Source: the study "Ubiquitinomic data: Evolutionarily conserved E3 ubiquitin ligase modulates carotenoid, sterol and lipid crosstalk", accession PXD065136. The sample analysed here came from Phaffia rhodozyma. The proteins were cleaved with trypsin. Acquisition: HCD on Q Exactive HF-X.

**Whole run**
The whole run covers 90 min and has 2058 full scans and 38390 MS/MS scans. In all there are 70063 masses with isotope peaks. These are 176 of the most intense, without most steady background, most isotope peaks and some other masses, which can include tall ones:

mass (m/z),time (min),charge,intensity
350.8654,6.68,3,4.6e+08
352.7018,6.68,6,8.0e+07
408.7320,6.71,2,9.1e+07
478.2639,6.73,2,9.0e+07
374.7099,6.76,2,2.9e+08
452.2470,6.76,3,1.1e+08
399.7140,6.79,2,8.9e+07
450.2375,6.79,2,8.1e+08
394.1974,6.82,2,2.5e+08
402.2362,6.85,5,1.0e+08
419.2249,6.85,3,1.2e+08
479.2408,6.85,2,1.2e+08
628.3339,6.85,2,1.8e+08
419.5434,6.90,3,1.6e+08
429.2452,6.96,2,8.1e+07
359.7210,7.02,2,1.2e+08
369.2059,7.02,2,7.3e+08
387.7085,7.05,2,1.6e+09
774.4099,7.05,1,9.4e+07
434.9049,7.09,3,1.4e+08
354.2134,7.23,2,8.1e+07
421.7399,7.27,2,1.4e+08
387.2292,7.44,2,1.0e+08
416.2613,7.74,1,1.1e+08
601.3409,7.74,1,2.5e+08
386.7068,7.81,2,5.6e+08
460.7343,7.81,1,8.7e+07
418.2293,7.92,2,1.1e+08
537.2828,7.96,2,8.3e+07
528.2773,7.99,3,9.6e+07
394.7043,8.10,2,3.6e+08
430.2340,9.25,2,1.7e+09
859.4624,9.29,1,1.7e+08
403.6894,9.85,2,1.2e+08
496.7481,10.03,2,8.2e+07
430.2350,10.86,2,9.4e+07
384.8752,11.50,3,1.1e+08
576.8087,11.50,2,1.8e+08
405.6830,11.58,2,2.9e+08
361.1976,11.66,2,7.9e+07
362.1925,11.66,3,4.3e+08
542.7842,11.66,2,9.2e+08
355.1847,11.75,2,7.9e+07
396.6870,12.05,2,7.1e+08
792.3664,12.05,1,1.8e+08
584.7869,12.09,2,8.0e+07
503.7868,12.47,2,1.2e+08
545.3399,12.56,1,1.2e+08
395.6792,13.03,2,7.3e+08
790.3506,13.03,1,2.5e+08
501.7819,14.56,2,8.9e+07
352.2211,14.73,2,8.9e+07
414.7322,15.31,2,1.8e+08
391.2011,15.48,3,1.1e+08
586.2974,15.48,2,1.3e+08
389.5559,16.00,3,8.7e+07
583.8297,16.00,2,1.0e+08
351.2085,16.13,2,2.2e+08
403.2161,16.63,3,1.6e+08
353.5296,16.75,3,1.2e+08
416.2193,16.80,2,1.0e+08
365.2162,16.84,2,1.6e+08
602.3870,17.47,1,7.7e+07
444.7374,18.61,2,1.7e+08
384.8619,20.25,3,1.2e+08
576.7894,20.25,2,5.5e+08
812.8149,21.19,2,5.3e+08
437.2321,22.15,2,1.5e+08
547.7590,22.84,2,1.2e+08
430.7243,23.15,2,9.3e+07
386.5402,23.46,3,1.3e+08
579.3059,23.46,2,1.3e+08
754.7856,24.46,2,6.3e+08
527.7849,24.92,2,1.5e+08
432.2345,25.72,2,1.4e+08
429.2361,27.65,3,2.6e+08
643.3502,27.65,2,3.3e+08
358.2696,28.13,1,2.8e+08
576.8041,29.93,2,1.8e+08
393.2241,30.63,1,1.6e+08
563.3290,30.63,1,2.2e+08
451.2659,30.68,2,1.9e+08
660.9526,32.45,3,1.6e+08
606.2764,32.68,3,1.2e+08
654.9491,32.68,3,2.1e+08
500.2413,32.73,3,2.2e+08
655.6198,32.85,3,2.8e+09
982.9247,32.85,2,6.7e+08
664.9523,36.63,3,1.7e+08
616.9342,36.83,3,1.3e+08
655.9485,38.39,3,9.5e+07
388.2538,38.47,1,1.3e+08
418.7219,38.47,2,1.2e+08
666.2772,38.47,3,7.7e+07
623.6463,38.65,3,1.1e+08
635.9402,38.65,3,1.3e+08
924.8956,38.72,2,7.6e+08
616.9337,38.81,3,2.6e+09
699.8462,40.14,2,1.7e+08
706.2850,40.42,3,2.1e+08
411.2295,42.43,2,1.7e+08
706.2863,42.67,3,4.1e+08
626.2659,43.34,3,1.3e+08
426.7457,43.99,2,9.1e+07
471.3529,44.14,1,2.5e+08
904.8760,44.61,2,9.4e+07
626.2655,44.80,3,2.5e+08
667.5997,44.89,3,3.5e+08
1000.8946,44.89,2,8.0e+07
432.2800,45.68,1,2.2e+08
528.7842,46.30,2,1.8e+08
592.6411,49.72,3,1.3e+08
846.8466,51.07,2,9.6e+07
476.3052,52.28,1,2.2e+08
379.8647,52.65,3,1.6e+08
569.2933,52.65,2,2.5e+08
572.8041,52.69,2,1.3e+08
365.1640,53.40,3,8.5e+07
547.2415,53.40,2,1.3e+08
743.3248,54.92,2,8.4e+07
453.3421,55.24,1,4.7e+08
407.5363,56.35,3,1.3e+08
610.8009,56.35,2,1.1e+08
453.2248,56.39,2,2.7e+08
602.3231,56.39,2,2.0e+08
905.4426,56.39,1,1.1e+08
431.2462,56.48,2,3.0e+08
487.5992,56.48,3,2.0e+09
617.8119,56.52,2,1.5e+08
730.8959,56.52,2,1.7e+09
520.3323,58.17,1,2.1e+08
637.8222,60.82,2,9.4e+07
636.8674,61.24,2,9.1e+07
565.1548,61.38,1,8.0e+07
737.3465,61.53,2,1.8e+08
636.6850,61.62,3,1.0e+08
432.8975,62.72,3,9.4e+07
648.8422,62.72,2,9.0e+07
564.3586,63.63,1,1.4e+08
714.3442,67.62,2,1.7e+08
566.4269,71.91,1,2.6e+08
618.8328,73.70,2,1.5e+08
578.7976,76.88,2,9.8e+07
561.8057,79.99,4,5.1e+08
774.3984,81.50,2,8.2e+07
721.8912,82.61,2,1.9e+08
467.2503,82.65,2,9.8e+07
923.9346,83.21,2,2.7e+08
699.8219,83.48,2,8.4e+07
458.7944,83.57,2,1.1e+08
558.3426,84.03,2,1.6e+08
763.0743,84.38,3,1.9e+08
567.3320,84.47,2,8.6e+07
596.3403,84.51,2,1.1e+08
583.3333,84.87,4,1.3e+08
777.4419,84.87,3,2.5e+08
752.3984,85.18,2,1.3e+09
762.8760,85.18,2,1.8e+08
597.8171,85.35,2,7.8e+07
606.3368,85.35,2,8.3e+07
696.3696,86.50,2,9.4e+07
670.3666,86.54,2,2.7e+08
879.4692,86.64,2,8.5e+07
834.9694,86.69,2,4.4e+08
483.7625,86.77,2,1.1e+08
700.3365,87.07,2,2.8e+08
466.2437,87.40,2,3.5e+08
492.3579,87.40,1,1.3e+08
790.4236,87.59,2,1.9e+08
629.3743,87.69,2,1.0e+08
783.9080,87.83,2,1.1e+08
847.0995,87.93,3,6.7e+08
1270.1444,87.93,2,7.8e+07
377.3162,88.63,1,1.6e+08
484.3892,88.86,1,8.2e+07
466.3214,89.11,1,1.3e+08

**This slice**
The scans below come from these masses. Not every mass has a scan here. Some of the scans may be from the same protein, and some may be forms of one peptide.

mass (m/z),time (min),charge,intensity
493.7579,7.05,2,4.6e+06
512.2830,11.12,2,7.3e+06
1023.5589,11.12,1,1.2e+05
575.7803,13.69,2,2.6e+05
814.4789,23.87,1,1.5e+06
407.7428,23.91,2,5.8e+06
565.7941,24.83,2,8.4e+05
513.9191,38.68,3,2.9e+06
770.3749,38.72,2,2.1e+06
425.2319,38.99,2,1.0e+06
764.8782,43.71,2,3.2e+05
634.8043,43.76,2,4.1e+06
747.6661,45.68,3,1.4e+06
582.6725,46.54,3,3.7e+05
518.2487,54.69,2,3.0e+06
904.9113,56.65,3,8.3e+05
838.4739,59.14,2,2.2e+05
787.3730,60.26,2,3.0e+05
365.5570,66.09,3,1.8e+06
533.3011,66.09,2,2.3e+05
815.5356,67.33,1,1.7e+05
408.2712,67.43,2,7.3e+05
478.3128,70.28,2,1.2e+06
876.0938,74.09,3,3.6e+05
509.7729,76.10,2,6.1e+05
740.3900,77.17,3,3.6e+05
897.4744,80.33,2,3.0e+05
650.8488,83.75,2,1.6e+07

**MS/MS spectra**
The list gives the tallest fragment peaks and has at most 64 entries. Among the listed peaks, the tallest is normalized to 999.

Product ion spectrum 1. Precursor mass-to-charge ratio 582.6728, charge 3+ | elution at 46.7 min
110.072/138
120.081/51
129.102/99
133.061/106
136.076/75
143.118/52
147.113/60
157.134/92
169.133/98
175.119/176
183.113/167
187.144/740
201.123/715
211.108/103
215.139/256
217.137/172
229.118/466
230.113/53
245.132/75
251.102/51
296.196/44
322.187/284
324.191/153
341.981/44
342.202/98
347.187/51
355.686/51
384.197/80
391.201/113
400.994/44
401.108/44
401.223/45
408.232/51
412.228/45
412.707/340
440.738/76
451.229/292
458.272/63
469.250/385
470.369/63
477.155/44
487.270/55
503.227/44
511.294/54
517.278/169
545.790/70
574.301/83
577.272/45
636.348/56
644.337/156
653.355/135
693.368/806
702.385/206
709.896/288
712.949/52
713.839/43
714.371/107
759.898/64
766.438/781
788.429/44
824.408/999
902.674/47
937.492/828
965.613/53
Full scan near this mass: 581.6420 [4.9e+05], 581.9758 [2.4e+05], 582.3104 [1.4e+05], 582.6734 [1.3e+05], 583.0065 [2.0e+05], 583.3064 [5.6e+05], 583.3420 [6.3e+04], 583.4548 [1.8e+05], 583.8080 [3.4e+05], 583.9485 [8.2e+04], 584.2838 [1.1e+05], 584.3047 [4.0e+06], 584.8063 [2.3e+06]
Peak assignments: 175.12 y1 +R | 458.27 y4 +VSP | 644.34 y6 +GE | 391.20 y7^2 +H | 440.74 y8^2 +V | 653.36 y12^2 | 709.90 y13^2 +I | 766.44 y14^2 +L | 511.29 y14^3 | 215.14 b2 +TI | 965.61 b9 | 187.14 a2 | 110.07 H immonium
Proposed sequence: TILITRPAVHGEVSPR - secure, 99%
Source protein: DRIM (Down-regulated in metastasis)-like proteins (A0A0F7SH24, Phaffia rhodozyma)

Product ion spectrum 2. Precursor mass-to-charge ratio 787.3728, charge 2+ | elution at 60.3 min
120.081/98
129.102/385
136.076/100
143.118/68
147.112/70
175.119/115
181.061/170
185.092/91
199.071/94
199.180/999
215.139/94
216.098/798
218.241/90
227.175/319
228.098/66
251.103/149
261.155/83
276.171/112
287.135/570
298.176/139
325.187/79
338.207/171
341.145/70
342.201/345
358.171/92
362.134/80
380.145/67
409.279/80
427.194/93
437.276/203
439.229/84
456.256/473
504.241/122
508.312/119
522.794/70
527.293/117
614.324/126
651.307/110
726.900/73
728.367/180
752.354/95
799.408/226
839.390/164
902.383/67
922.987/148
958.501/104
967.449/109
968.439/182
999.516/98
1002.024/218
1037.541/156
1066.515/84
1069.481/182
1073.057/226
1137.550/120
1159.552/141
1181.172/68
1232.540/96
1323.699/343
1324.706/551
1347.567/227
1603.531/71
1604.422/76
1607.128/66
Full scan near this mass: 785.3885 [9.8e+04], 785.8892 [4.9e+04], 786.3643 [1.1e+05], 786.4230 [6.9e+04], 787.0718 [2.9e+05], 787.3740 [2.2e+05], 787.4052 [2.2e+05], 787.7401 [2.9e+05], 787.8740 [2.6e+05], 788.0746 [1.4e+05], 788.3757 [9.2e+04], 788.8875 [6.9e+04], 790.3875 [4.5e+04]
Peak assignments: 147.11 y1 +K | 261.16 y2 +N | 504.24 y4 +NE | 651.31 y5 +F | 752.35 y6 +T | 839.39 y7 +S | 968.44 y8 +E | 1069.48 y9 +T | 1232.54 y10 +Y | 1347.57 y11 +D | 227.18 b2 +LI | 342.20 b3 +D | 129.10 y1-18 | 199.18 a2 | 362.13 DYT-18 internal | 380.15 DYT internal | 120.08 F immonium | 136.08 Y immonium
Proposed sequence: LIDYTESTFNENK - secure, 99%
Source protein: NADH:ubiquinone reductase (non-electrogenic) (A0A0F7SUR1, Phaffia rhodozyma)
Further peaks fit a co-eluting peptide: SQAASAGSTFKPVQSLANSAPPSR (3+), giving 175.12 y1 | 216.10 b2 | 287.14 b3 | 358.17 b4 | 456.26 y4 | 527.29 y5 | 614.32 y6 | 728.37 y7 | 799.41 y8 | 999.52 y10 | 1323.70 y13

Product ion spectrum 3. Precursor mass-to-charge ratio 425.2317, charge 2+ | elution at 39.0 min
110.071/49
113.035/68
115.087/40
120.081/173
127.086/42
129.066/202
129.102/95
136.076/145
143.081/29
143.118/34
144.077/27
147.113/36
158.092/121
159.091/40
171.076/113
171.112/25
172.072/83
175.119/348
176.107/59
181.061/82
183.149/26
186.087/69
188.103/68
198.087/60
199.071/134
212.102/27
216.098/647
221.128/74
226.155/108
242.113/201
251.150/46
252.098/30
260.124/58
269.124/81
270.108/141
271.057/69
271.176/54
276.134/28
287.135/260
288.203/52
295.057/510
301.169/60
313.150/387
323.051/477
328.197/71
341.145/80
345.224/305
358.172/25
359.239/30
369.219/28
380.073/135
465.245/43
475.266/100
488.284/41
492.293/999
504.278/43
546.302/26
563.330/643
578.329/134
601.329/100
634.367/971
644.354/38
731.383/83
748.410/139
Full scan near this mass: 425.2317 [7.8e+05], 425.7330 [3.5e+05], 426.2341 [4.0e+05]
Peak assignments: 175.12 y1 +R | 288.20 y2 +L | 345.22 y3 +G | 492.29 y4 +F | 563.33 y5 +A | 634.37 y6 +A | 748.41 y7 +N | 216.10 b2 +TN | 287.14 b3 +A | 358.17 b4 +A | 158.09 y1-17 | 271.18 y2-17 | 328.20 y3-17 | 475.27 y4-17 | 546.30 y5-17 | 731.38 y7-17 | 198.09 b2-18 | 199.07 b2-17 | 269.12 b3-18 | 270.11 b3-17 | 341.15 b4-17 | 188.10 a2 | 115.09 AA-28 internal | 143.08 AA internal | 143.12 GL-28 internal | 171.11 GL internal | 186.09 NA internal | 276.13 AFG internal | 120.08 F immonium
Proposed sequence: TNAAFGLR - secure, 99%
Source protein: DRIM (Down-regulated in metastasis)-like proteins (A0A0F7SH24, Phaffia rhodozyma)

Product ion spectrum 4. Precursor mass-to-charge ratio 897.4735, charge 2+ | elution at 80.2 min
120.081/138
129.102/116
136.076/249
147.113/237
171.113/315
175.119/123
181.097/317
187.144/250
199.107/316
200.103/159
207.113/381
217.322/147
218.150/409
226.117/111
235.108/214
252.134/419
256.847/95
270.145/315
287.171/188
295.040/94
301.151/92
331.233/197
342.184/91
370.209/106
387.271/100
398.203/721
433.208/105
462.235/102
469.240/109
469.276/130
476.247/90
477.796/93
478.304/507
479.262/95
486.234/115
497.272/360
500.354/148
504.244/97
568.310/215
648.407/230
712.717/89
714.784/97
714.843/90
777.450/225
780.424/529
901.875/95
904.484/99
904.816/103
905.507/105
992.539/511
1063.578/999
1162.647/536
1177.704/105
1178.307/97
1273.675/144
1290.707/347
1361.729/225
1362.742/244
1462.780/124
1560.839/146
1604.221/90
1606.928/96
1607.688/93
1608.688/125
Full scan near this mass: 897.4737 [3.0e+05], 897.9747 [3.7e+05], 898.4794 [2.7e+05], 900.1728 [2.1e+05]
Peak assignments: 147.11 y1 +K | 218.15 y2 +A | 331.23 y3 +L | 478.30 y4 +F | 648.41 y6 +GI | 777.45 y7 +E | 905.51 y8 +Q | 992.54 y9 +S | 1063.58 y10 +A | 1162.65 y11 +V | 1290.71 y12 +Q | 1361.73 y13 +A | 1462.78 y14 +T | 780.42 y15^2 +P | 235.11 b2 +YA | 433.21 b4 +PT | 504.24 b5 +A | 129.10 y1-18 | 1273.68 y12-17 | 486.23 b5-18 | 207.11 a2 | 476.25 a5 | 171.11 VA internal | 181.10 PT-18 internal | 199.11 PT internal | 200.10 AQ internal | 252.13 APT-18 internal | 270.15 APT internal | 301.15 TAQ internal | 370.21 AQVA internal | 398.20 PTAQ internal | 497.27 PTAQV internal | 568.31 PTAQVA internal | 120.08 F immonium | 136.08 Y immonium | 1362.74 y13 iso1
Proposed sequence: YAPTAQVASQEGIFLAK - secure, 99%
Source protein: NADH:ubiquinone reductase (non-electrogenic) (A0A0F7SUR1, Phaffia rhodozyma)

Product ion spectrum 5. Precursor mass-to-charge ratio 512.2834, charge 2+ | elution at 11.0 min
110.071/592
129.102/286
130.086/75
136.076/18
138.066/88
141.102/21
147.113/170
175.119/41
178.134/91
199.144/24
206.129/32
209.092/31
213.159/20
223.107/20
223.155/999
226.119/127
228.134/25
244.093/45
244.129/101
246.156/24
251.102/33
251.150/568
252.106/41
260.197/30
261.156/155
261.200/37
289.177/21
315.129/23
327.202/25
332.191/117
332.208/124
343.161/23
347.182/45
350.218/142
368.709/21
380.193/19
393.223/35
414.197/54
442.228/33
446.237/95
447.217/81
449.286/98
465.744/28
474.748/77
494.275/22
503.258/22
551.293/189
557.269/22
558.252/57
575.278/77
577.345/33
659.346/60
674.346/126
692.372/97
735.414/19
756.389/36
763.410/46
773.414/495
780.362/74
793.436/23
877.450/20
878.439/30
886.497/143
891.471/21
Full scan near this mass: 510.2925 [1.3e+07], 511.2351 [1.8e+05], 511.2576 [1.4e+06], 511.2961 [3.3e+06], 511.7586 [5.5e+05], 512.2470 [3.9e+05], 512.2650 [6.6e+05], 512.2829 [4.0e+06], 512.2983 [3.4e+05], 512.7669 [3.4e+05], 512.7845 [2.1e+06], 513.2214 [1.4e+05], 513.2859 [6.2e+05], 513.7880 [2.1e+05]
Peak assignments: 147.11 y1 +K | 261.16 y2 +N | 332.19 y3 +A | 447.22 y4 +D | 575.28 y5 +Q | 674.35 y6 +V | 773.41 y7 +V | 886.50 y8 +I | 251.15 b2 +HI | 350.22 b3 +V | 449.29 b4 +V | 577.35 b5 +Q | 289.18 b5^2 | 692.37 b6 +D | 763.41 b7 +A | 877.45 b8 +N | 129.10 y1-18 | 130.09 y1-17 | 244.13 y2-17 | 557.27 y5-18 | 558.25 y5-17 | 756.39 y7-17 | 332.21 b3-18 | 223.16 a2 | 735.41 a7 | 199.14 VV internal | 213.16 IV internal | 228.13 VQ internal | 244.09 QD internal | 315.13 QDA internal | 327.20 VVQ internal | 343.16 VQD internal | 414.20 VQDA internal | 442.23 VVQD internal | 110.07 H immonium
Proposed sequence: HIVVQDANK - secure, 99%
Source protein: NADH:ubiquinone reductase (non-electrogenic) (A0A0F7SUR1, Phaffia rhodozyma)

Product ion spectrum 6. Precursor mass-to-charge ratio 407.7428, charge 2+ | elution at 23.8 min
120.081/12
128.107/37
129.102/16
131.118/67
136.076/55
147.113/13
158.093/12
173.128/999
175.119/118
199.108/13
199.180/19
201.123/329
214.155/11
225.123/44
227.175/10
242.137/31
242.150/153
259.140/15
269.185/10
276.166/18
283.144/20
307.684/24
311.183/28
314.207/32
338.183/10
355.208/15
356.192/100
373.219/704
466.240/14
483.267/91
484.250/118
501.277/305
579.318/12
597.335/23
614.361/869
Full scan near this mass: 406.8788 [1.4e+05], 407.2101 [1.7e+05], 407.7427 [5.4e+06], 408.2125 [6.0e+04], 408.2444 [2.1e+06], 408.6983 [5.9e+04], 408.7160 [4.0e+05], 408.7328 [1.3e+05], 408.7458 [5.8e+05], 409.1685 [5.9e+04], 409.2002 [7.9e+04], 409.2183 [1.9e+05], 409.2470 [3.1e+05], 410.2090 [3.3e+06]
Peak assignments: 175.12 y1 +R | 276.17 y2 +T | 373.22 y3 +P | 501.28 y4 +Q | 614.36 y5 +I | 307.68 y5^2 | 201.12 b2 +SI | 314.21 b3 +I | 158.09 y1-17 | 259.14 y2-17 | 355.21 y3-18 | 356.19 y3-17 | 483.27 y4-18 | 484.25 y4-17 | 242.14 y4-18^2 | 597.34 y5-17 | 173.13 a2 | 199.11 PT internal | 199.18 II-28 internal | 214.16 IQ-28 internal | 227.18 II internal | 242.15 IQ internal
Proposed sequence: SIIQPTR - secure, 99%
Source protein: NADH:ubiquinone reductase (non-electrogenic) (A0A0F7SUR1, Phaffia rhodozyma)

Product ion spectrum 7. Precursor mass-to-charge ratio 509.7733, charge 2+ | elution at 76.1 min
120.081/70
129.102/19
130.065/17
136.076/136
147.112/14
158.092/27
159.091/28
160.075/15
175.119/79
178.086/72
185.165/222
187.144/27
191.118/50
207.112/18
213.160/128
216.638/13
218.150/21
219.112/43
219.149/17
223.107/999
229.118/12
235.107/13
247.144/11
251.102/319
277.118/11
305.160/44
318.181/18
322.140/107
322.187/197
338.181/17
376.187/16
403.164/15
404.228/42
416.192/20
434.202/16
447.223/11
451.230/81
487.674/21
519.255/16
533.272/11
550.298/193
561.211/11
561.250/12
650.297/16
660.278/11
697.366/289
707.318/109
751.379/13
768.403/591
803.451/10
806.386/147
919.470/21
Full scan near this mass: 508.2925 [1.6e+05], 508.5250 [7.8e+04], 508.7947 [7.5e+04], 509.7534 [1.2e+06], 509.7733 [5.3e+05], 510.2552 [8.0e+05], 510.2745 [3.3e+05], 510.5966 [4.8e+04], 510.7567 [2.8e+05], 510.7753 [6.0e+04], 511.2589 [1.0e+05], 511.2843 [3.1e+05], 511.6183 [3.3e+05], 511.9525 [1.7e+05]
Peak assignments: 147.11 y1 +K | 218.15 y2 +A | 404.23 y3 +W | 519.26 y4 +D | 650.30 y5 +M | 707.32 y6 +G | 806.39 y7 +V | 919.47 y8 +L | 213.16 b2 +VL | 129.10 y1-18 | 451.23 y8-18^2 | 185.17 a2 | 159.09 W immonium
Proposed sequence: VLVGMDWAK - secure, 99%
Source protein: NADH:ubiquinone reductase (non-electrogenic) (A0A0F7SUR1, Phaffia rhodozyma)
Further peaks fit a co-eluting peptide: SYAFVEFR (2+), giving 175.12 y1 | 251.10 b2 | 322.14 b3 | 322.19 y2 | 550.30 y4 | 697.37 y5 | 768.40 y6

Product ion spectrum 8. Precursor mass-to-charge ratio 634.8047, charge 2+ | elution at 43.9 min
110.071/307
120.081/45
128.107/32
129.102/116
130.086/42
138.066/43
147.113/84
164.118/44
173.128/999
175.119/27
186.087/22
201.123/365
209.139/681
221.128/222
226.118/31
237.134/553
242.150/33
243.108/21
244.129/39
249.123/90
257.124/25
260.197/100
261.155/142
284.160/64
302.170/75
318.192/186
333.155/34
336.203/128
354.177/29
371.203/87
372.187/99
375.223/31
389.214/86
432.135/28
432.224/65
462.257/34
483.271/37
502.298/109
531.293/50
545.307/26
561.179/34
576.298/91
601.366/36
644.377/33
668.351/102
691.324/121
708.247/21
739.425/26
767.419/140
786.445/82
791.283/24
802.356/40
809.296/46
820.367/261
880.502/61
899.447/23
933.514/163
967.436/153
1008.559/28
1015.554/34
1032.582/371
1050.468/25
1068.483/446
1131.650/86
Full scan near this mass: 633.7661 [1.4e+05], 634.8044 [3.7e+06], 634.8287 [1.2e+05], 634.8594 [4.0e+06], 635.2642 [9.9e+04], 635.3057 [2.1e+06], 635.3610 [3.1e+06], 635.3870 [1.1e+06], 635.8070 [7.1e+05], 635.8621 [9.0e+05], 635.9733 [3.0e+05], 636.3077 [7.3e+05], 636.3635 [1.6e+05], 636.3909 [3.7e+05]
Peak assignments: 147.11 y1 +K | 260.20 y2 +I | 375.22 y3 +D | 462.26 y4 +S | 576.30 y5 +N | 691.32 y6 +D | 820.37 y7 +E | 967.44 y8 +F | 1068.48 y9 +T | 201.12 b2 +TV | 302.17 b3 +T | 129.10 y1-18 | 130.09 y1-17 | 802.36 y7-18 | 1050.47 y9-18 | 284.16 b3-18 | 173.13 a2 | 432.14 DNSD internal | 120.08 F immonium
Proposed sequence: TVTFEDNSDIK - secure, 99%
Source protein: NADH:ubiquinone reductase (non-electrogenic) (A0A0F7SUR1, Phaffia rhodozyma)
Further peaks fit a co-eluting peptide: HVVFGQVIQNK (2+), giving 237.13 b2 | 261.16 y2 | 336.20 b3 | 389.21 y3 | 483.27 b4 | 502.30 y4 | 601.37 y5 | 668.35 b6 | 767.42 b7 | 786.45 y7 | 880.50 b8 | 933.51 y8 | 1008.56 b9 | 1032.58 y9 | 1131.65 y10

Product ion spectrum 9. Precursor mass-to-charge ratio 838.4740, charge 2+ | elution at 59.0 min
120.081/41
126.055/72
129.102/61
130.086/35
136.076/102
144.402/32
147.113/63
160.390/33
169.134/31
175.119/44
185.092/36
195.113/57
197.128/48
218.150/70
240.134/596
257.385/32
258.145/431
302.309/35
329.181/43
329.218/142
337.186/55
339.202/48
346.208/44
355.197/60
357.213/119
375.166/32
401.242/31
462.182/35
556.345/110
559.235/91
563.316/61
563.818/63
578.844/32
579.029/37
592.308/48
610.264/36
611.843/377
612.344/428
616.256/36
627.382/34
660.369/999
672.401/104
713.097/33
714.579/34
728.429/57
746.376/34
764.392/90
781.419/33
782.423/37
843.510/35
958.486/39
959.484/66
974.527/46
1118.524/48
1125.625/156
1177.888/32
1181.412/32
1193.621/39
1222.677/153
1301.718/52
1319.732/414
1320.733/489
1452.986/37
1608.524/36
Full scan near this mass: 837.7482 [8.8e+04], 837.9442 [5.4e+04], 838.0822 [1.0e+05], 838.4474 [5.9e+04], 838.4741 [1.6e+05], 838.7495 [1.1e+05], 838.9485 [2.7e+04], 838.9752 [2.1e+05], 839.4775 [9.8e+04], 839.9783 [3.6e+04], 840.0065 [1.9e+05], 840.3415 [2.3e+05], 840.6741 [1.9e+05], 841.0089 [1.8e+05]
Peak assignments: 147.11 y1 +K | 218.15 y2 +A | 346.21 y3 +Q | 556.35 y5 +PI | 627.38 y6 +A | 728.43 y7 +T | 1125.63 y11 | 563.32 y11^2 | 1222.68 y12 +P | 611.84 y12^2 | 1319.73 y13 +P | 660.37 y13^2 | 258.15 b3 +ASV | 357.21 b4 +V | 129.10 y1-18 | 130.09 y1-17 | 329.18 y3-17 | 1301.72 y13-18 | 240.13 b3-18 | 339.20 b4-18 | 329.22 a4 | 169.13 VP-28 internal | 185.09 PS internal | 195.11 PP internal | 197.13 VP internal | 592.31 PPPSNV internal | 563.82 y11^2 iso1 | 612.34 y12^2 iso1 | 1320.73 y13 iso1
Proposed sequence: ASVVPPPSNVTAPIQAK - secure, 99%
Source protein: NADH:ubiquinone reductase (non-electrogenic) (A0A0F7SUR1, Phaffia rhodozyma)

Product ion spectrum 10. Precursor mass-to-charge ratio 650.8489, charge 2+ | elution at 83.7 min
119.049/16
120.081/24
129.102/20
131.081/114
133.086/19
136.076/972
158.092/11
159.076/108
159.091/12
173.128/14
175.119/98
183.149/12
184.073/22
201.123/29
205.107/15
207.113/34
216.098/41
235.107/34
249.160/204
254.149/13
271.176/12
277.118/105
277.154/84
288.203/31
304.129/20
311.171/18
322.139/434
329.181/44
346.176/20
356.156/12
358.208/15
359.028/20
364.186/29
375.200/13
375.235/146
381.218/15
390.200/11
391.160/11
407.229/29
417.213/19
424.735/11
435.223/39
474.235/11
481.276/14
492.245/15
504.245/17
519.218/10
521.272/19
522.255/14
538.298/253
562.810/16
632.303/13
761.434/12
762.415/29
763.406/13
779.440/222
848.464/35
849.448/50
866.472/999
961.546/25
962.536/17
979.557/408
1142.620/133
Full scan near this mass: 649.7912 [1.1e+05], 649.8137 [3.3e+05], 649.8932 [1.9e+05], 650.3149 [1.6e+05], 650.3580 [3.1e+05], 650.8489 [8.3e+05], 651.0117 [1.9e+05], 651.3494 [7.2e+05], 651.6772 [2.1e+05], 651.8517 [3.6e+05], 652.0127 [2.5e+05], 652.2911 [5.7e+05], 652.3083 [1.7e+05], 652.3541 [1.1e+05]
Peak assignments: 175.12 y1 +R | 288.20 y2 +L | 375.24 y3 +S | 538.30 y4 +Y | 779.44 y6 +QL | 866.47 y7 +S | 979.56 y8 +L | 1142.62 y9 +Y | 159.08 b2 +SA | 322.14 b3 +Y | 435.22 b4 +L | 522.26 b5 +S | 158.09 y1-17 | 271.18 y2-17 | 358.21 y3-17 | 521.27 y4-17 | 761.43 y6-18 | 762.42 y6-17 | 381.22 y6-18^2 | 848.46 y7-18 | 849.45 y7-17 | 424.74 y7-18^2 | 961.55 y8-18 | 962.54 y8-17 | 481.28 y8-18^2 | 562.81 y9-18^2 | 304.13 b3-18 | 417.21 b4-18 | 504.25 b5-18 | 632.30 b6-18 | 131.08 a2 | 407.23 a4 | 173.13 LS-28 internal | 201.12 LS internal | 207.11 AY-28 internal | 216.10 SQ internal | 235.11 AY internal | 249.16 YL-28 internal | 277.15 YL internal | 311.17 LSQ-18 internal | 329.18 LSQ internal | 346.18 YLS-18 internal | 364.19 YLS internal | 492.25 YLSQ internal | 136.08 Y immonium
Proposed sequence: SAYLSQLYSLR - secure, 99%
Source protein: NADH:ubiquinone reductase (non-electrogenic) (A0A0F7SUR1, Phaffia rhodozyma)

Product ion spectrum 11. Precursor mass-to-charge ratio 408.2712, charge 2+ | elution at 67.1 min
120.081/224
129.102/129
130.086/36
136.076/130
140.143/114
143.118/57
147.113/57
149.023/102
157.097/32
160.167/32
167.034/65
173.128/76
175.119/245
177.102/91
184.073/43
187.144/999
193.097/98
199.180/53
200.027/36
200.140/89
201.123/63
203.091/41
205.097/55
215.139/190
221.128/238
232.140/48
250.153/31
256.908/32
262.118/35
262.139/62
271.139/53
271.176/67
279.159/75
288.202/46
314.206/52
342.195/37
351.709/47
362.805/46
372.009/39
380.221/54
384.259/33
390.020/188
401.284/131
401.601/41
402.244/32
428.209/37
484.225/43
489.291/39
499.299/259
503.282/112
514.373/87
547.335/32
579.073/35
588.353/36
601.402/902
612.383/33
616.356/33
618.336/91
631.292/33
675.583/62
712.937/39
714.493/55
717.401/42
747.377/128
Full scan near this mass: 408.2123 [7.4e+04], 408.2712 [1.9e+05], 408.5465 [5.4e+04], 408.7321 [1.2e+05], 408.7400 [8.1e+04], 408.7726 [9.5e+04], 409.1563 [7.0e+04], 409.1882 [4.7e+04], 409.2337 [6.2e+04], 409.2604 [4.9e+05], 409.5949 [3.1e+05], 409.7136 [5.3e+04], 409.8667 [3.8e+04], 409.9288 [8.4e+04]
Peak assignments: 175.12 y1 +R | 288.20 y2 +L | 401.28 y3 +I | 514.37 y4 +I | 601.40 y5 +S | 714.49 y6 +L | 215.14 b2 +TL | 271.18 y2-17 | 384.26 y3-17 | 187.14 a2 | 173.13 LS-28 internal | 201.12 LS internal | 314.21 LSI internal
Proposed sequence: TLSIILR - secure, 99%
Source protein: DRIM (Down-regulated in metastasis)-like proteins (A0A0F7SH24, Phaffia rhodozyma)

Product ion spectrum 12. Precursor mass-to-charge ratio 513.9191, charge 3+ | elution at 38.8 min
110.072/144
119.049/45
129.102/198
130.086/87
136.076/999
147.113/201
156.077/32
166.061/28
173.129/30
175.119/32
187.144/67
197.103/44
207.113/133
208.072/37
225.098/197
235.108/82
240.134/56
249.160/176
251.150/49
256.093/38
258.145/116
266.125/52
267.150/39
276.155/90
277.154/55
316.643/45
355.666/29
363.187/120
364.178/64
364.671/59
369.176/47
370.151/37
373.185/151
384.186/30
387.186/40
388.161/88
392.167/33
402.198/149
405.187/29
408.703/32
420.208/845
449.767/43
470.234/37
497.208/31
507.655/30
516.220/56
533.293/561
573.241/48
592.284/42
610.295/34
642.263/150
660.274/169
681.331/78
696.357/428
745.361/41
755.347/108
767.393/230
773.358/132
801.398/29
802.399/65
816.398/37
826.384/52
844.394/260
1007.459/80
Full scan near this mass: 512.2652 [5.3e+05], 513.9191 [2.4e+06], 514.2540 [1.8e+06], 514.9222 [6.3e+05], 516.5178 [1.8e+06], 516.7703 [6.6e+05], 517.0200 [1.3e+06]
Peak assignments: 147.11 y1 +K | 276.16 y2 +E | 363.19 y3 +S | 420.21 y4 +G | 533.29 y5 +I | 267.15 y5^2 | 696.36 y6 +Y | 767.39 y7 +A | 388.16 b3 +YSH | 516.22 b4 +Q | 573.24 b5 +G | 660.27 b6 +S | 773.36 b7 +L | 387.19 b7^2 | 844.39 b8 +A | 1007.46 b9 +Y | 129.10 y1-18 | 130.09 y1-17 | 258.15 y2-18 | 402.20 y4-18 | 370.15 b3-18 | 642.26 b6-18 | 755.35 b7-18 | 826.38 b8-18 | 745.36 a7 | 816.40 a8 | 197.10 SH-28 internal | 207.11 AY-28 internal | 225.10 SH internal | 235.11 AY internal | 249.16 YI-28 internal | 266.13 HQ internal | 277.15 YI internal | 110.07 H immonium | 136.08 Y immonium
Proposed sequence: YSHQGSLAYIGSEK - secure, 99%
Source protein: NADH:ubiquinone reductase (non-electrogenic) (A0A0F7SUR1, Phaffia rhodozyma)

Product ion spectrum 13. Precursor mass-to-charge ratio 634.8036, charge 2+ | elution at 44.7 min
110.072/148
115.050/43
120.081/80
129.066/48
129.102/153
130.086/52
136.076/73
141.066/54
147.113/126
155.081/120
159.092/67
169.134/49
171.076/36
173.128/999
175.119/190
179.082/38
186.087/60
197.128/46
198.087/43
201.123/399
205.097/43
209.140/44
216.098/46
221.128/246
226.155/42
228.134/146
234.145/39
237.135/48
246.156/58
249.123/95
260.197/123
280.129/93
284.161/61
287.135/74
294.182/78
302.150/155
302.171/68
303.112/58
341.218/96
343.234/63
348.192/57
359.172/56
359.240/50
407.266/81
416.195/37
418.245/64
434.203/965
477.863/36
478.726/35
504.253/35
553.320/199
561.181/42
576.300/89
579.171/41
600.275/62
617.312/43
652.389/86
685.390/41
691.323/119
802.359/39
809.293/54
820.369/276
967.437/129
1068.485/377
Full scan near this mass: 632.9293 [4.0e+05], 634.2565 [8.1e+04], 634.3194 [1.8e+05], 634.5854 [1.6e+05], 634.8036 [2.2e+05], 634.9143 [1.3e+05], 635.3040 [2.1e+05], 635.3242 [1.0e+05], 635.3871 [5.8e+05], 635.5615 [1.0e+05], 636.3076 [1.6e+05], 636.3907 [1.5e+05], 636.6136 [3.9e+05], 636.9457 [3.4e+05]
Same precursor as scan 8. Shared peaks include scan 8's b3, y1, y2, y5, y6, y7, y8 and y9.
Peak assignments: 147.11 y1 +K | 260.20 y2 +I | 576.30 y5 +NSD | 691.32 y6 +D | 820.37 y7 +E | 967.44 y8 +F | 1068.49 y9 +T | 201.12 b2 +TV | 302.17 b3 +T | 129.10 y1-18 | 130.09 y1-17 | 802.36 y7-18 | 284.16 b3-18 | 173.13 a2 | 348.19 VTF internal | 120.08 F immonium
Proposed sequence: TVTFEDNSDIK - secure, 99%
Source protein: NADH:ubiquinone reductase (non-electrogenic) (A0A0F7SUR1, Phaffia rhodozyma)

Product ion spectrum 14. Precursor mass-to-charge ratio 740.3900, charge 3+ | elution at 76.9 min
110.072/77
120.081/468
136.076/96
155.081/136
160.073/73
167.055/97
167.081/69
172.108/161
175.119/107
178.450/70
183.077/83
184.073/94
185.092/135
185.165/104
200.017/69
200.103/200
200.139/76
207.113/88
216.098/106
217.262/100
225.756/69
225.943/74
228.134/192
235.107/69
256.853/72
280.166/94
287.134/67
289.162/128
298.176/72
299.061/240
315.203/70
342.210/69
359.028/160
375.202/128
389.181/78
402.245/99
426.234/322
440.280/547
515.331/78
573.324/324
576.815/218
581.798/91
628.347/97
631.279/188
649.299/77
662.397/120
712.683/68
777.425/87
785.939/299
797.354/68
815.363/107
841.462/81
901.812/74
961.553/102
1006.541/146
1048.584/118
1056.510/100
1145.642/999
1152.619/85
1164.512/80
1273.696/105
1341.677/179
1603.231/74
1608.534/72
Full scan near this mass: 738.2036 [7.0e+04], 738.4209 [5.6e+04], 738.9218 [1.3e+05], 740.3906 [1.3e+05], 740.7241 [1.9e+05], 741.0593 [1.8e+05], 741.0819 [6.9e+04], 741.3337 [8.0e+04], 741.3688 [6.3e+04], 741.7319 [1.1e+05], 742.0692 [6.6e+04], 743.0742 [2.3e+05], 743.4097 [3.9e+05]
Peak assignments: 175.12 y1 +R | 289.16 y2 +N | 402.25 y3 +L | 515.33 y4 +I | 662.40 y5 +F | 961.55 y7 +GK(gg) | 1048.58 y8 +S | 1145.64 y9 +P | 573.32 y9^2 | 1273.70 y10 +Q | 785.94 y13^2 +PSL | 200.10 b2 +QA | 287.13 b3 +S | 649.30 b6 +FSQ | 628.35 y10-18^2 | 777.43 y13-17^2 | 841.46 y14-17^2 | 183.08 b2-17 | 631.28 b6-18 | 815.36 b8-18 | 1056.51 b10-18 | 172.11 a2 | 167.08 PS-18 internal | 185.09 PS internal | 200.14 LN-28 internal | 207.11 SF-28 internal | 216.10 SQ internal | 228.13 LN internal | 235.11 SF internal | 280.17 PSL-18 internal | 298.18 PSL internal | 426.23 QPSL internal | 120.08 F immonium
Proposed sequence: QASFSQPSLQPSGK(gg)FILNR - secure, 99%
Source protein: Endoplasmic reticulum protein EP58, contains filamin rod domain and KDEL motif (A0A0F7SLZ7, Phaffia rhodozyma)

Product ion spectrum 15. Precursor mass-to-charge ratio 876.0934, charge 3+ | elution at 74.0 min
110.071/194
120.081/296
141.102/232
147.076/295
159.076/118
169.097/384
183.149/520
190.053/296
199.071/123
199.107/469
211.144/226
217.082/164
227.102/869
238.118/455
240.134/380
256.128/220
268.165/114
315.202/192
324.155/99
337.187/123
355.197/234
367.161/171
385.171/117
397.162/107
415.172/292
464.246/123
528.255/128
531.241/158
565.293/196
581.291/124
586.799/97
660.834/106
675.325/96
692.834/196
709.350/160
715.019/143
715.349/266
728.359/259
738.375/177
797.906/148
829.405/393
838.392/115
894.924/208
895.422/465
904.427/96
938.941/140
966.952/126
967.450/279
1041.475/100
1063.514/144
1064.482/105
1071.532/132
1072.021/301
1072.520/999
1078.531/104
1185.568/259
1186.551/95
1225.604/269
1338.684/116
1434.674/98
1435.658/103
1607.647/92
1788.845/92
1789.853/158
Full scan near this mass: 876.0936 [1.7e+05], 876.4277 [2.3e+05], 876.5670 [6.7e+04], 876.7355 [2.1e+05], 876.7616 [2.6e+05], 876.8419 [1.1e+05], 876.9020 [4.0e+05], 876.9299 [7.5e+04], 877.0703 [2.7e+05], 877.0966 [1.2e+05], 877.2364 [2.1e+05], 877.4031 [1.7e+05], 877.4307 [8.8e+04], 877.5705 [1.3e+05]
Peak assignments: 464.25 y4 | 565.29 y5 +T | 728.36 y6 +Y | 829.41 y7 +T | 1071.53 y8 +K(gg) | 586.80 y9^2 +T | 1434.67 y11 +DF | 1788.85 y15 | 894.92 y15^2 | 966.95 y17^2 +GS | 1072.02 y19^2 +PI | 159.08 b2 +AS | 355.20 b4 +VP | 581.29 b6 +EP | 1063.51 y19-17^2 | 1225.60 y22-18^2 | 240.13 b3-18 | 337.19 b4-18 | 238.12 SPA-18 internal | 256.13 SPA internal | 268.17 PIG internal | 324.16 PEP internal | 120.08 F immonium | 967.45 y17^2 iso1 | 1789.85 y15 iso1
Proposed sequence: ASVPEPIGSPAADDFTK(gg)TYTTSTR - secure, 98%
Source protein: Endoplasmic reticulum protein EP58, contains filamin rod domain and KDEL motif (A0A0F7SLZ7, Phaffia rhodozyma)

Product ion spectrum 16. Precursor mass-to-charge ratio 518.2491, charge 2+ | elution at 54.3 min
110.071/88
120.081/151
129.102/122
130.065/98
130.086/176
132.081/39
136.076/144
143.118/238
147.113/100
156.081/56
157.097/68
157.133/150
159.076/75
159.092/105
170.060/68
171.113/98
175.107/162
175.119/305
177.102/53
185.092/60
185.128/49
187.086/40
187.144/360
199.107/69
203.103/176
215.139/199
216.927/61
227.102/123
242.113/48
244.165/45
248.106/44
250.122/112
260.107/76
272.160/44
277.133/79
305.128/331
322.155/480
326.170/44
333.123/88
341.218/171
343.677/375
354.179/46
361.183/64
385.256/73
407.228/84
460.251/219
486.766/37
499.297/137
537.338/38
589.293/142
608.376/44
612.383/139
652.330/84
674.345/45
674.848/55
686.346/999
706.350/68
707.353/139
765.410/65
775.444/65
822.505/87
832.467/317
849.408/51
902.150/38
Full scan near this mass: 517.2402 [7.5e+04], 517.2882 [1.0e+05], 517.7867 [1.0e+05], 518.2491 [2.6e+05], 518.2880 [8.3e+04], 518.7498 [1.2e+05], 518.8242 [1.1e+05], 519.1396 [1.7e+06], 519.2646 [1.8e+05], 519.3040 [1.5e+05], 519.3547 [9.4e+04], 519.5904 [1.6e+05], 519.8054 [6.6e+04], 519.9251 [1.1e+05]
Peak assignments: 175.12 y1 +R | 361.18 y3 +AD | 460.25 y4 +V | 589.29 y5 +E | 686.35 y6 +P | 343.68 y6^2 | 849.41 y7 +Y | 322.16 a2 | 326.17 PEV internal | 136.08 Y immonium | 159.09 W immonium
Proposed sequence: WYPEVADR - secure, 99%
Source protein: NADH:ubiquinone reductase (non-electrogenic) (A0A0F7SUR1, Phaffia rhodozyma)

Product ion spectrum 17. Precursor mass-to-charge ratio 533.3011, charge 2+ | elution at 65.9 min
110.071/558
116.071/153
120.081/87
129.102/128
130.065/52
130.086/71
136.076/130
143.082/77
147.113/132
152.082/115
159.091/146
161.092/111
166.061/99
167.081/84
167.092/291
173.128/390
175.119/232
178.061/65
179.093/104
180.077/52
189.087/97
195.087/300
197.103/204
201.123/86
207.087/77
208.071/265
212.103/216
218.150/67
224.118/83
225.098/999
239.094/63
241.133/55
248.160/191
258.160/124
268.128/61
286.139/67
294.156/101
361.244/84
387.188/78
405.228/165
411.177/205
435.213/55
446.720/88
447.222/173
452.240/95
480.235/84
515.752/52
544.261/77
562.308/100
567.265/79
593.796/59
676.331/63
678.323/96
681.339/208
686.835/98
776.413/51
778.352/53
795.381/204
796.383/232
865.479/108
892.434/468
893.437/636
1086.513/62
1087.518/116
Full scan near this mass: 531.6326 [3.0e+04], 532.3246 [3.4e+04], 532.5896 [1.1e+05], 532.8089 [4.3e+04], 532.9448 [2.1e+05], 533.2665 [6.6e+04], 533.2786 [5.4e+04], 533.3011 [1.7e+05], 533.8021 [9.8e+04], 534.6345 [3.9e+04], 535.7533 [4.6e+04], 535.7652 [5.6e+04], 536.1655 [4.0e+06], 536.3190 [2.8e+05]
Peak assignments: 147.11 y1 +K | 865.48 y8 | 201.12 b2 +SL | 129.10 y1-18 | 130.09 y1-17 | 173.13 a2 | 120.08 F immonium
Proposed sequence: SLNTGSLVFK - outside chance, 25%
Source protein: Endoplasmic reticulum protein EP58, contains filamin rod domain and KDEL motif (A0A0F7SLZ7, Phaffia rhodozyma), if the peptide is right

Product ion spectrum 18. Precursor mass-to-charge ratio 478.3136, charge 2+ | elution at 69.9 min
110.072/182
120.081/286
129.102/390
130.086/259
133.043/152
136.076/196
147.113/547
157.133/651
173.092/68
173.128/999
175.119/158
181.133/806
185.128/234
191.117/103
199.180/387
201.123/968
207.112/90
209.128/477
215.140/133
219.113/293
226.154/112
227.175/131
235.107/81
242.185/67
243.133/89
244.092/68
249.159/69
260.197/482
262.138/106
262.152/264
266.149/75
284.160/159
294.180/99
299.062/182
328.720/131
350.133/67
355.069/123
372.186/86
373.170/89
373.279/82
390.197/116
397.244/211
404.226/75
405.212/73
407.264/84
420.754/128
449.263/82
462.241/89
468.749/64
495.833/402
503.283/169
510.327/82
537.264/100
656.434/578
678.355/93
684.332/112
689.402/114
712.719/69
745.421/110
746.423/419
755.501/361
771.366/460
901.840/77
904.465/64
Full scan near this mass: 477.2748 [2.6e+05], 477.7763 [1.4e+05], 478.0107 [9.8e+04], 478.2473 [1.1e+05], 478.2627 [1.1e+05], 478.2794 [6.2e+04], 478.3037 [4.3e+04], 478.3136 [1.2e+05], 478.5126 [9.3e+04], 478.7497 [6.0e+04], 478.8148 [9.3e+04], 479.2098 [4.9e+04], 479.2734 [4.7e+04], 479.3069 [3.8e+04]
Peak assignments: 147.11 y1 +K | 260.20 y2 +L | 373.28 y3 +L | 656.43 y6 +PSV | 328.72 y6^2 | 755.50 y7 +V | 201.12 b2 +TV | 397.24 b4 +VP | 129.10 y1-18 | 130.09 y1-17 | 242.19 y2-18 | 173.13 a2 | 266.15 VPS-18 internal | 284.16 VPS internal | 510.33 PSVLL internal
Proposed sequence: TVVPSVLLK - secure, 99%
Source protein: DRIM (Down-regulated in metastasis)-like proteins (A0A0F7SH24, Phaffia rhodozyma)

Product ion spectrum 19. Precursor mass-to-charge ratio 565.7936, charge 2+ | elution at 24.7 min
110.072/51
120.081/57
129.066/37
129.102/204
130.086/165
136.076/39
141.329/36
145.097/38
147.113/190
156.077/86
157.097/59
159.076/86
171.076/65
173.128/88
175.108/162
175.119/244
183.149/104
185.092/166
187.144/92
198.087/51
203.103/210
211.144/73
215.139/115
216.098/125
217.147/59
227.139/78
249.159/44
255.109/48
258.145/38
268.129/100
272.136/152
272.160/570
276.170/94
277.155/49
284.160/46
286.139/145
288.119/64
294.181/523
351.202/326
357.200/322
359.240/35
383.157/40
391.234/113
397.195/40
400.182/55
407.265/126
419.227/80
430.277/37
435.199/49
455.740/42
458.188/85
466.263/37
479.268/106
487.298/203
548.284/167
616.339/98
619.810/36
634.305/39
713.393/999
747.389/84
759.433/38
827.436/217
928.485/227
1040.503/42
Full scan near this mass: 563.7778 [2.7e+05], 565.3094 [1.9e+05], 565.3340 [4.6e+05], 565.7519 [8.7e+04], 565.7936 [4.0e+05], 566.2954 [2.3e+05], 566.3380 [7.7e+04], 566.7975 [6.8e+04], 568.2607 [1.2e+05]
Peak assignments: 175.12 y1 +R | 359.24 y3 +AL | 430.28 y4 +A | 487.30 y5 +G | 616.34 y6 +E | 713.39 y7 +P | 357.20 y7^2 | 827.44 y8 +N | 928.49 y9 +T | 203.10 b2 +TT | 455.74 y9-18^2 | 185.09 b2-18 | 286.14 b3-18 | 400.18 b4-18 | 175.11 a2
Proposed sequence: TTTNPEGAALR - secure, 99%
Source protein: DRIM (Down-regulated in metastasis)-like proteins (A0A0F7SH24, Phaffia rhodozyma)

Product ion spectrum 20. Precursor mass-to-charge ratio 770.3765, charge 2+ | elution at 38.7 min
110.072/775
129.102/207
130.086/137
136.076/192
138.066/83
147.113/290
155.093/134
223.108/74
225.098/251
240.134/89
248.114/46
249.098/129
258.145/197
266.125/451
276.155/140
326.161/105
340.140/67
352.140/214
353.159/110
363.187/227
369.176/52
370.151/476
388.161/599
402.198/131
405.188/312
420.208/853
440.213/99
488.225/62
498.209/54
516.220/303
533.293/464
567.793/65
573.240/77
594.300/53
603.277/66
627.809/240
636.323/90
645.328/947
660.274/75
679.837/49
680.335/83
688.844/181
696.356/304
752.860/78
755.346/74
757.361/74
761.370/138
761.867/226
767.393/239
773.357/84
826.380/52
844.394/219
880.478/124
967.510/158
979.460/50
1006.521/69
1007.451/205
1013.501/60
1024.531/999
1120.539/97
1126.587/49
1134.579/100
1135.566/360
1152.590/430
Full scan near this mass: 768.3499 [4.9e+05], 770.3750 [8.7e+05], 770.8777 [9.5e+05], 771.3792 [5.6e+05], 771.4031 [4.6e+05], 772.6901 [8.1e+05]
Same neutral mass as scan 12, in a different charge state and at about the same time. The peaks in common include that scan's b9, y1, y2, y3, y4, y5, y6 and y7.
Peak assignments: 147.11 y1 +K | 276.16 y2 +E | 363.19 y3 +S | 420.21 y4 +G | 533.29 y5 +I | 696.36 y6 +Y | 767.39 y7 +A | 880.48 y8 +L | 967.51 y9 +S | 1024.53 y10 +G | 1152.59 y11 +Q | 645.33 y12^2 +H | 688.84 y13^2 +S | 388.16 b3 +YSH | 516.22 b4 +Q | 573.24 b5 +G | 660.27 b6 +S | 773.36 b7 +L | 844.39 b8 +A | 1007.45 b9 +Y | 1120.54 b10 +I | 129.10 y1-18 | 130.09 y1-17 | 258.15 y2-18 | 402.20 y4-18 | 1006.52 y10-18 | 1134.58 y11-18 | 1135.57 y11-17 | 567.79 y11-18^2 | 636.32 y12-18^2 | 679.84 y13-18^2 | 680.34 y13-17^2 | 370.15 b3-18 | 498.21 b4-18 | 755.35 b7-18 | 826.38 b8-18 | 223.11 a2 | 488.23 a4 | 979.46 a9 | 761.37 precursor-18^2 | 761.87 precursor-17^2 | 225.10 SH internal | 266.13 HQ internal | 353.16 SHQ internal | 110.07 H immonium | 136.08 Y immonium
Proposed sequence: YSHQGSLAYIGSEK - secure, 99%
Source protein: NADH:ubiquinone reductase (non-electrogenic) (A0A0F7SUR1, Phaffia rhodozyma)

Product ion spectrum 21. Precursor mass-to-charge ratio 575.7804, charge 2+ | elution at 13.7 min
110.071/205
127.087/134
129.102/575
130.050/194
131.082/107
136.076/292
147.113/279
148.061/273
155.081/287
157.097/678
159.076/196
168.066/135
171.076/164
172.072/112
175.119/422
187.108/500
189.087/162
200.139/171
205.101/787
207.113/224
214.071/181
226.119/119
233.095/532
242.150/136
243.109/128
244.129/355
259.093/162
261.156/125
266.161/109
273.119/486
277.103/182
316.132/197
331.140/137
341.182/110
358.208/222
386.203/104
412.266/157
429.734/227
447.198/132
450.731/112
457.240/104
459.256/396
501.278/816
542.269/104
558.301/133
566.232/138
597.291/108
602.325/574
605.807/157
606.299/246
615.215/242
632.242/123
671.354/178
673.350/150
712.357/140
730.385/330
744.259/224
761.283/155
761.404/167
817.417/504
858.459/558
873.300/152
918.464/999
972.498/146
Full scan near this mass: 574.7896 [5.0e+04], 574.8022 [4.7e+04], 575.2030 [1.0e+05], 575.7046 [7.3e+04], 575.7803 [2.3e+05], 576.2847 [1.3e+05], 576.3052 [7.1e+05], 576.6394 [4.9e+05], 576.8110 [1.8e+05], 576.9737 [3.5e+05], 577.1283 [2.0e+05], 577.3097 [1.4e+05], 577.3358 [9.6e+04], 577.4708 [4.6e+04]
Peak assignments: 175.12 y1 +R | 501.28 y5 | 602.33 y6 +T | 730.39 y7 +Q | 817.42 y8 +S | 918.46 y9 +T | 233.10 b2 +TM | 450.73 y9-18^2 | 316.13 b3-18 | 205.10 a2 | 341.18 TPAA internal
Proposed sequence: TMTSQTPAASR - secure, 99%
Source protein: [histone H3]-trimethyl-L-lysine(4) demethylase (A0A0F7SKY7, Phaffia rhodozyma)

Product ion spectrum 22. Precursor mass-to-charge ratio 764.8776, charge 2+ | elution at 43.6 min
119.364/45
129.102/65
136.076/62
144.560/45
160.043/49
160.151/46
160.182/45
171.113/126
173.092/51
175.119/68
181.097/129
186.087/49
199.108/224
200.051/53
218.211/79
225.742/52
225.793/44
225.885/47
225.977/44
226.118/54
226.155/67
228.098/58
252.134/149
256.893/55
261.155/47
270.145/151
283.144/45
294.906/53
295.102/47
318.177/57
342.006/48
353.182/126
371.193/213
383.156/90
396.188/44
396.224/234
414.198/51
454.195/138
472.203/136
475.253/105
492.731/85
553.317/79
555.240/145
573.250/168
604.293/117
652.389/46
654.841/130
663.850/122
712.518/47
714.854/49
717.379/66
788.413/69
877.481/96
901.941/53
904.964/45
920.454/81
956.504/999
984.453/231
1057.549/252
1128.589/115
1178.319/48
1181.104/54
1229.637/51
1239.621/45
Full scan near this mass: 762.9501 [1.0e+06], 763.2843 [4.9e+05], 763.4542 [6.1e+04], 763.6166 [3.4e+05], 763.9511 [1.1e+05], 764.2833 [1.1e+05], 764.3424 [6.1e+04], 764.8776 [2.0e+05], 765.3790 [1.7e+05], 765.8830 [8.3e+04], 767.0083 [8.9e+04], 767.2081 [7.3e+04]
Peak assignments: 475.25 y4 | 604.29 y5 +E | 717.38 y6 +I | 788.41 y7 +A | 956.50 y9 +PA | 1057.55 y10 +T | 1128.59 y11 +A | 1229.64 y12 +T | 663.85 y13^2 +P | 472.20 b5 | 573.25 b6 +T | 129.10 y1-18 | 654.84 y13-18^2 | 383.16 b4-18 | 454.20 b5-18 | 555.24 b6-18 | 171.11 PT-28 internal | 173.09 TA internal | 181.10 PT-18 internal | 199.11 PT internal | 252.13 PTA-18 internal | 270.15 PTA internal | 371.19 PTAT internal
Proposed sequence: SDPTATPAAIEAQEK - secure, 99%
Source protein: NADH:ubiquinone reductase (non-electrogenic) (A0A0F7SUR1, Phaffia rhodozyma)

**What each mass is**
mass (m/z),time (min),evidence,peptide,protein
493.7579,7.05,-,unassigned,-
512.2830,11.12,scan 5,HIVVQDANK,NADH:ubiquinone reductase (non-electrogenic) (A0A0F7SUR1)
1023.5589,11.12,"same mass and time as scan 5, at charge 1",HIVVQDANK,NADH:ubiquinone reductase (non-electrogenic) (A0A0F7SUR1)
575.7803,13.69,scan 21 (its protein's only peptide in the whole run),TMTSQTPAASR,[histone H3]-trimethyl-L-lysine(4) demethylase (A0A0F7SKY7) (rests on one peptide)
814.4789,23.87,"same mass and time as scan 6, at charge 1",SIIQPTR,NADH:ubiquinone reductase (non-electrogenic) (A0A0F7SUR1)
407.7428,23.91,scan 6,SIIQPTR,NADH:ubiquinone reductase (non-electrogenic) (A0A0F7SUR1)
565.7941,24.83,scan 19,TTTNPEGAALR,DRIM (Down-regulated in metastasis)-like proteins (A0A0F7SH24)
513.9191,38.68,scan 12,YSHQGSLAYIGSEK,NADH:ubiquinone reductase (non-electrogenic) (A0A0F7SUR1)
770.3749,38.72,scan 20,YSHQGSLAYIGSEK,NADH:ubiquinone reductase (non-electrogenic) (A0A0F7SUR1)
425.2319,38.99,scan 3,TNAAFGLR,DRIM (Down-regulated in metastasis)-like proteins (A0A0F7SH24)
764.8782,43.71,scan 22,SDPTATPAAIEAQEK,NADH:ubiquinone reductase (non-electrogenic) (A0A0F7SUR1)
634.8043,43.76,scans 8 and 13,TVTFEDNSDIK,NADH:ubiquinone reductase (non-electrogenic) (A0A0F7SUR1)
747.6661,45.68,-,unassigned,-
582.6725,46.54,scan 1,TILITRPAVHGEVSPR,DRIM (Down-regulated in metastasis)-like proteins (A0A0F7SH24)
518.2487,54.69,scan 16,WYPEVADR,NADH:ubiquinone reductase (non-electrogenic) (A0A0F7SUR1)
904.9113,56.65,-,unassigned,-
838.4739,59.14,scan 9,ASVVPPPSNVTAPIQAK,NADH:ubiquinone reductase (non-electrogenic) (A0A0F7SUR1)
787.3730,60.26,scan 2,LIDYTESTFNENK,NADH:ubiquinone reductase (non-electrogenic) (A0A0F7SUR1)
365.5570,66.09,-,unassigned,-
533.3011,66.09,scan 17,SLNTGSLVFK (only a guess),"Endoplasmic reticulum protein EP58, contains filamin rod domain and KDEL motif (A0A0F7SLZ7), if the peptide is right"
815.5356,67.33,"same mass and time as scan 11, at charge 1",TLSIILR,DRIM (Down-regulated in metastasis)-like proteins (A0A0F7SH24)
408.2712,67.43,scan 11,TLSIILR,DRIM (Down-regulated in metastasis)-like proteins (A0A0F7SH24)
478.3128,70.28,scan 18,TVVPSVLLK,DRIM (Down-regulated in metastasis)-like proteins (A0A0F7SH24)
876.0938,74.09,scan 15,ASVPEPIGSPAADDFTK(gg)TYTTSTR,"Endoplasmic reticulum protein EP58, contains filamin rod domain and KDEL motif (A0A0F7SLZ7)"
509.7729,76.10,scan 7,VLVGMDWAK,NADH:ubiquinone reductase (non-electrogenic) (A0A0F7SUR1)
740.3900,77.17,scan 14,QASFSQPSLQPSGK(gg)FILNR,"Endoplasmic reticulum protein EP58, contains filamin rod domain and KDEL motif (A0A0F7SLZ7)"
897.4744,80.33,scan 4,YAPTAQVASQEGIFLAK,NADH:ubiquinone reductase (non-electrogenic) (A0A0F7SUR1)
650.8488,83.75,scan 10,SAYLSQLYSLR,NADH:ubiquinone reductase (non-electrogenic) (A0A0F7SUR1)

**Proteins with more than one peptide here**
- Scans 1, 3, 11, 18 and 19: 5 peptides of DRIM (Down-regulated in metastasis)-like proteins (A0A0F7SH24, Phaffia rhodozyma). These scans cover residues 638-646, 1532-1539, 2160-2166, 2613-2628 and 2723-2733 of its 2775 residues.
- Scans 2, 4, 5, 6, 7, 8, 9, 10, 12, 13, 16, 20 and 22: 11 peptides of NADH:ubiquinone reductase (non-electrogenic) (A0A0F7SUR1, Phaffia rhodozyma). These scans cover residues 22-38, 134-140, 166-176, 275-282, 302-314, 330-338, 402-418, 438-452, 465-478, 505-515 and 518-526 of its 537 residues.
- Scans 14 and 15: 2 peptides of Endoplasmic reticulum protein EP58, contains filamin rod domain and KDEL motif (A0A0F7SLZ7, Phaffia rhodozyma). These scans cover residues 6-48 of its 695 residues. Scan 17 may belong here too.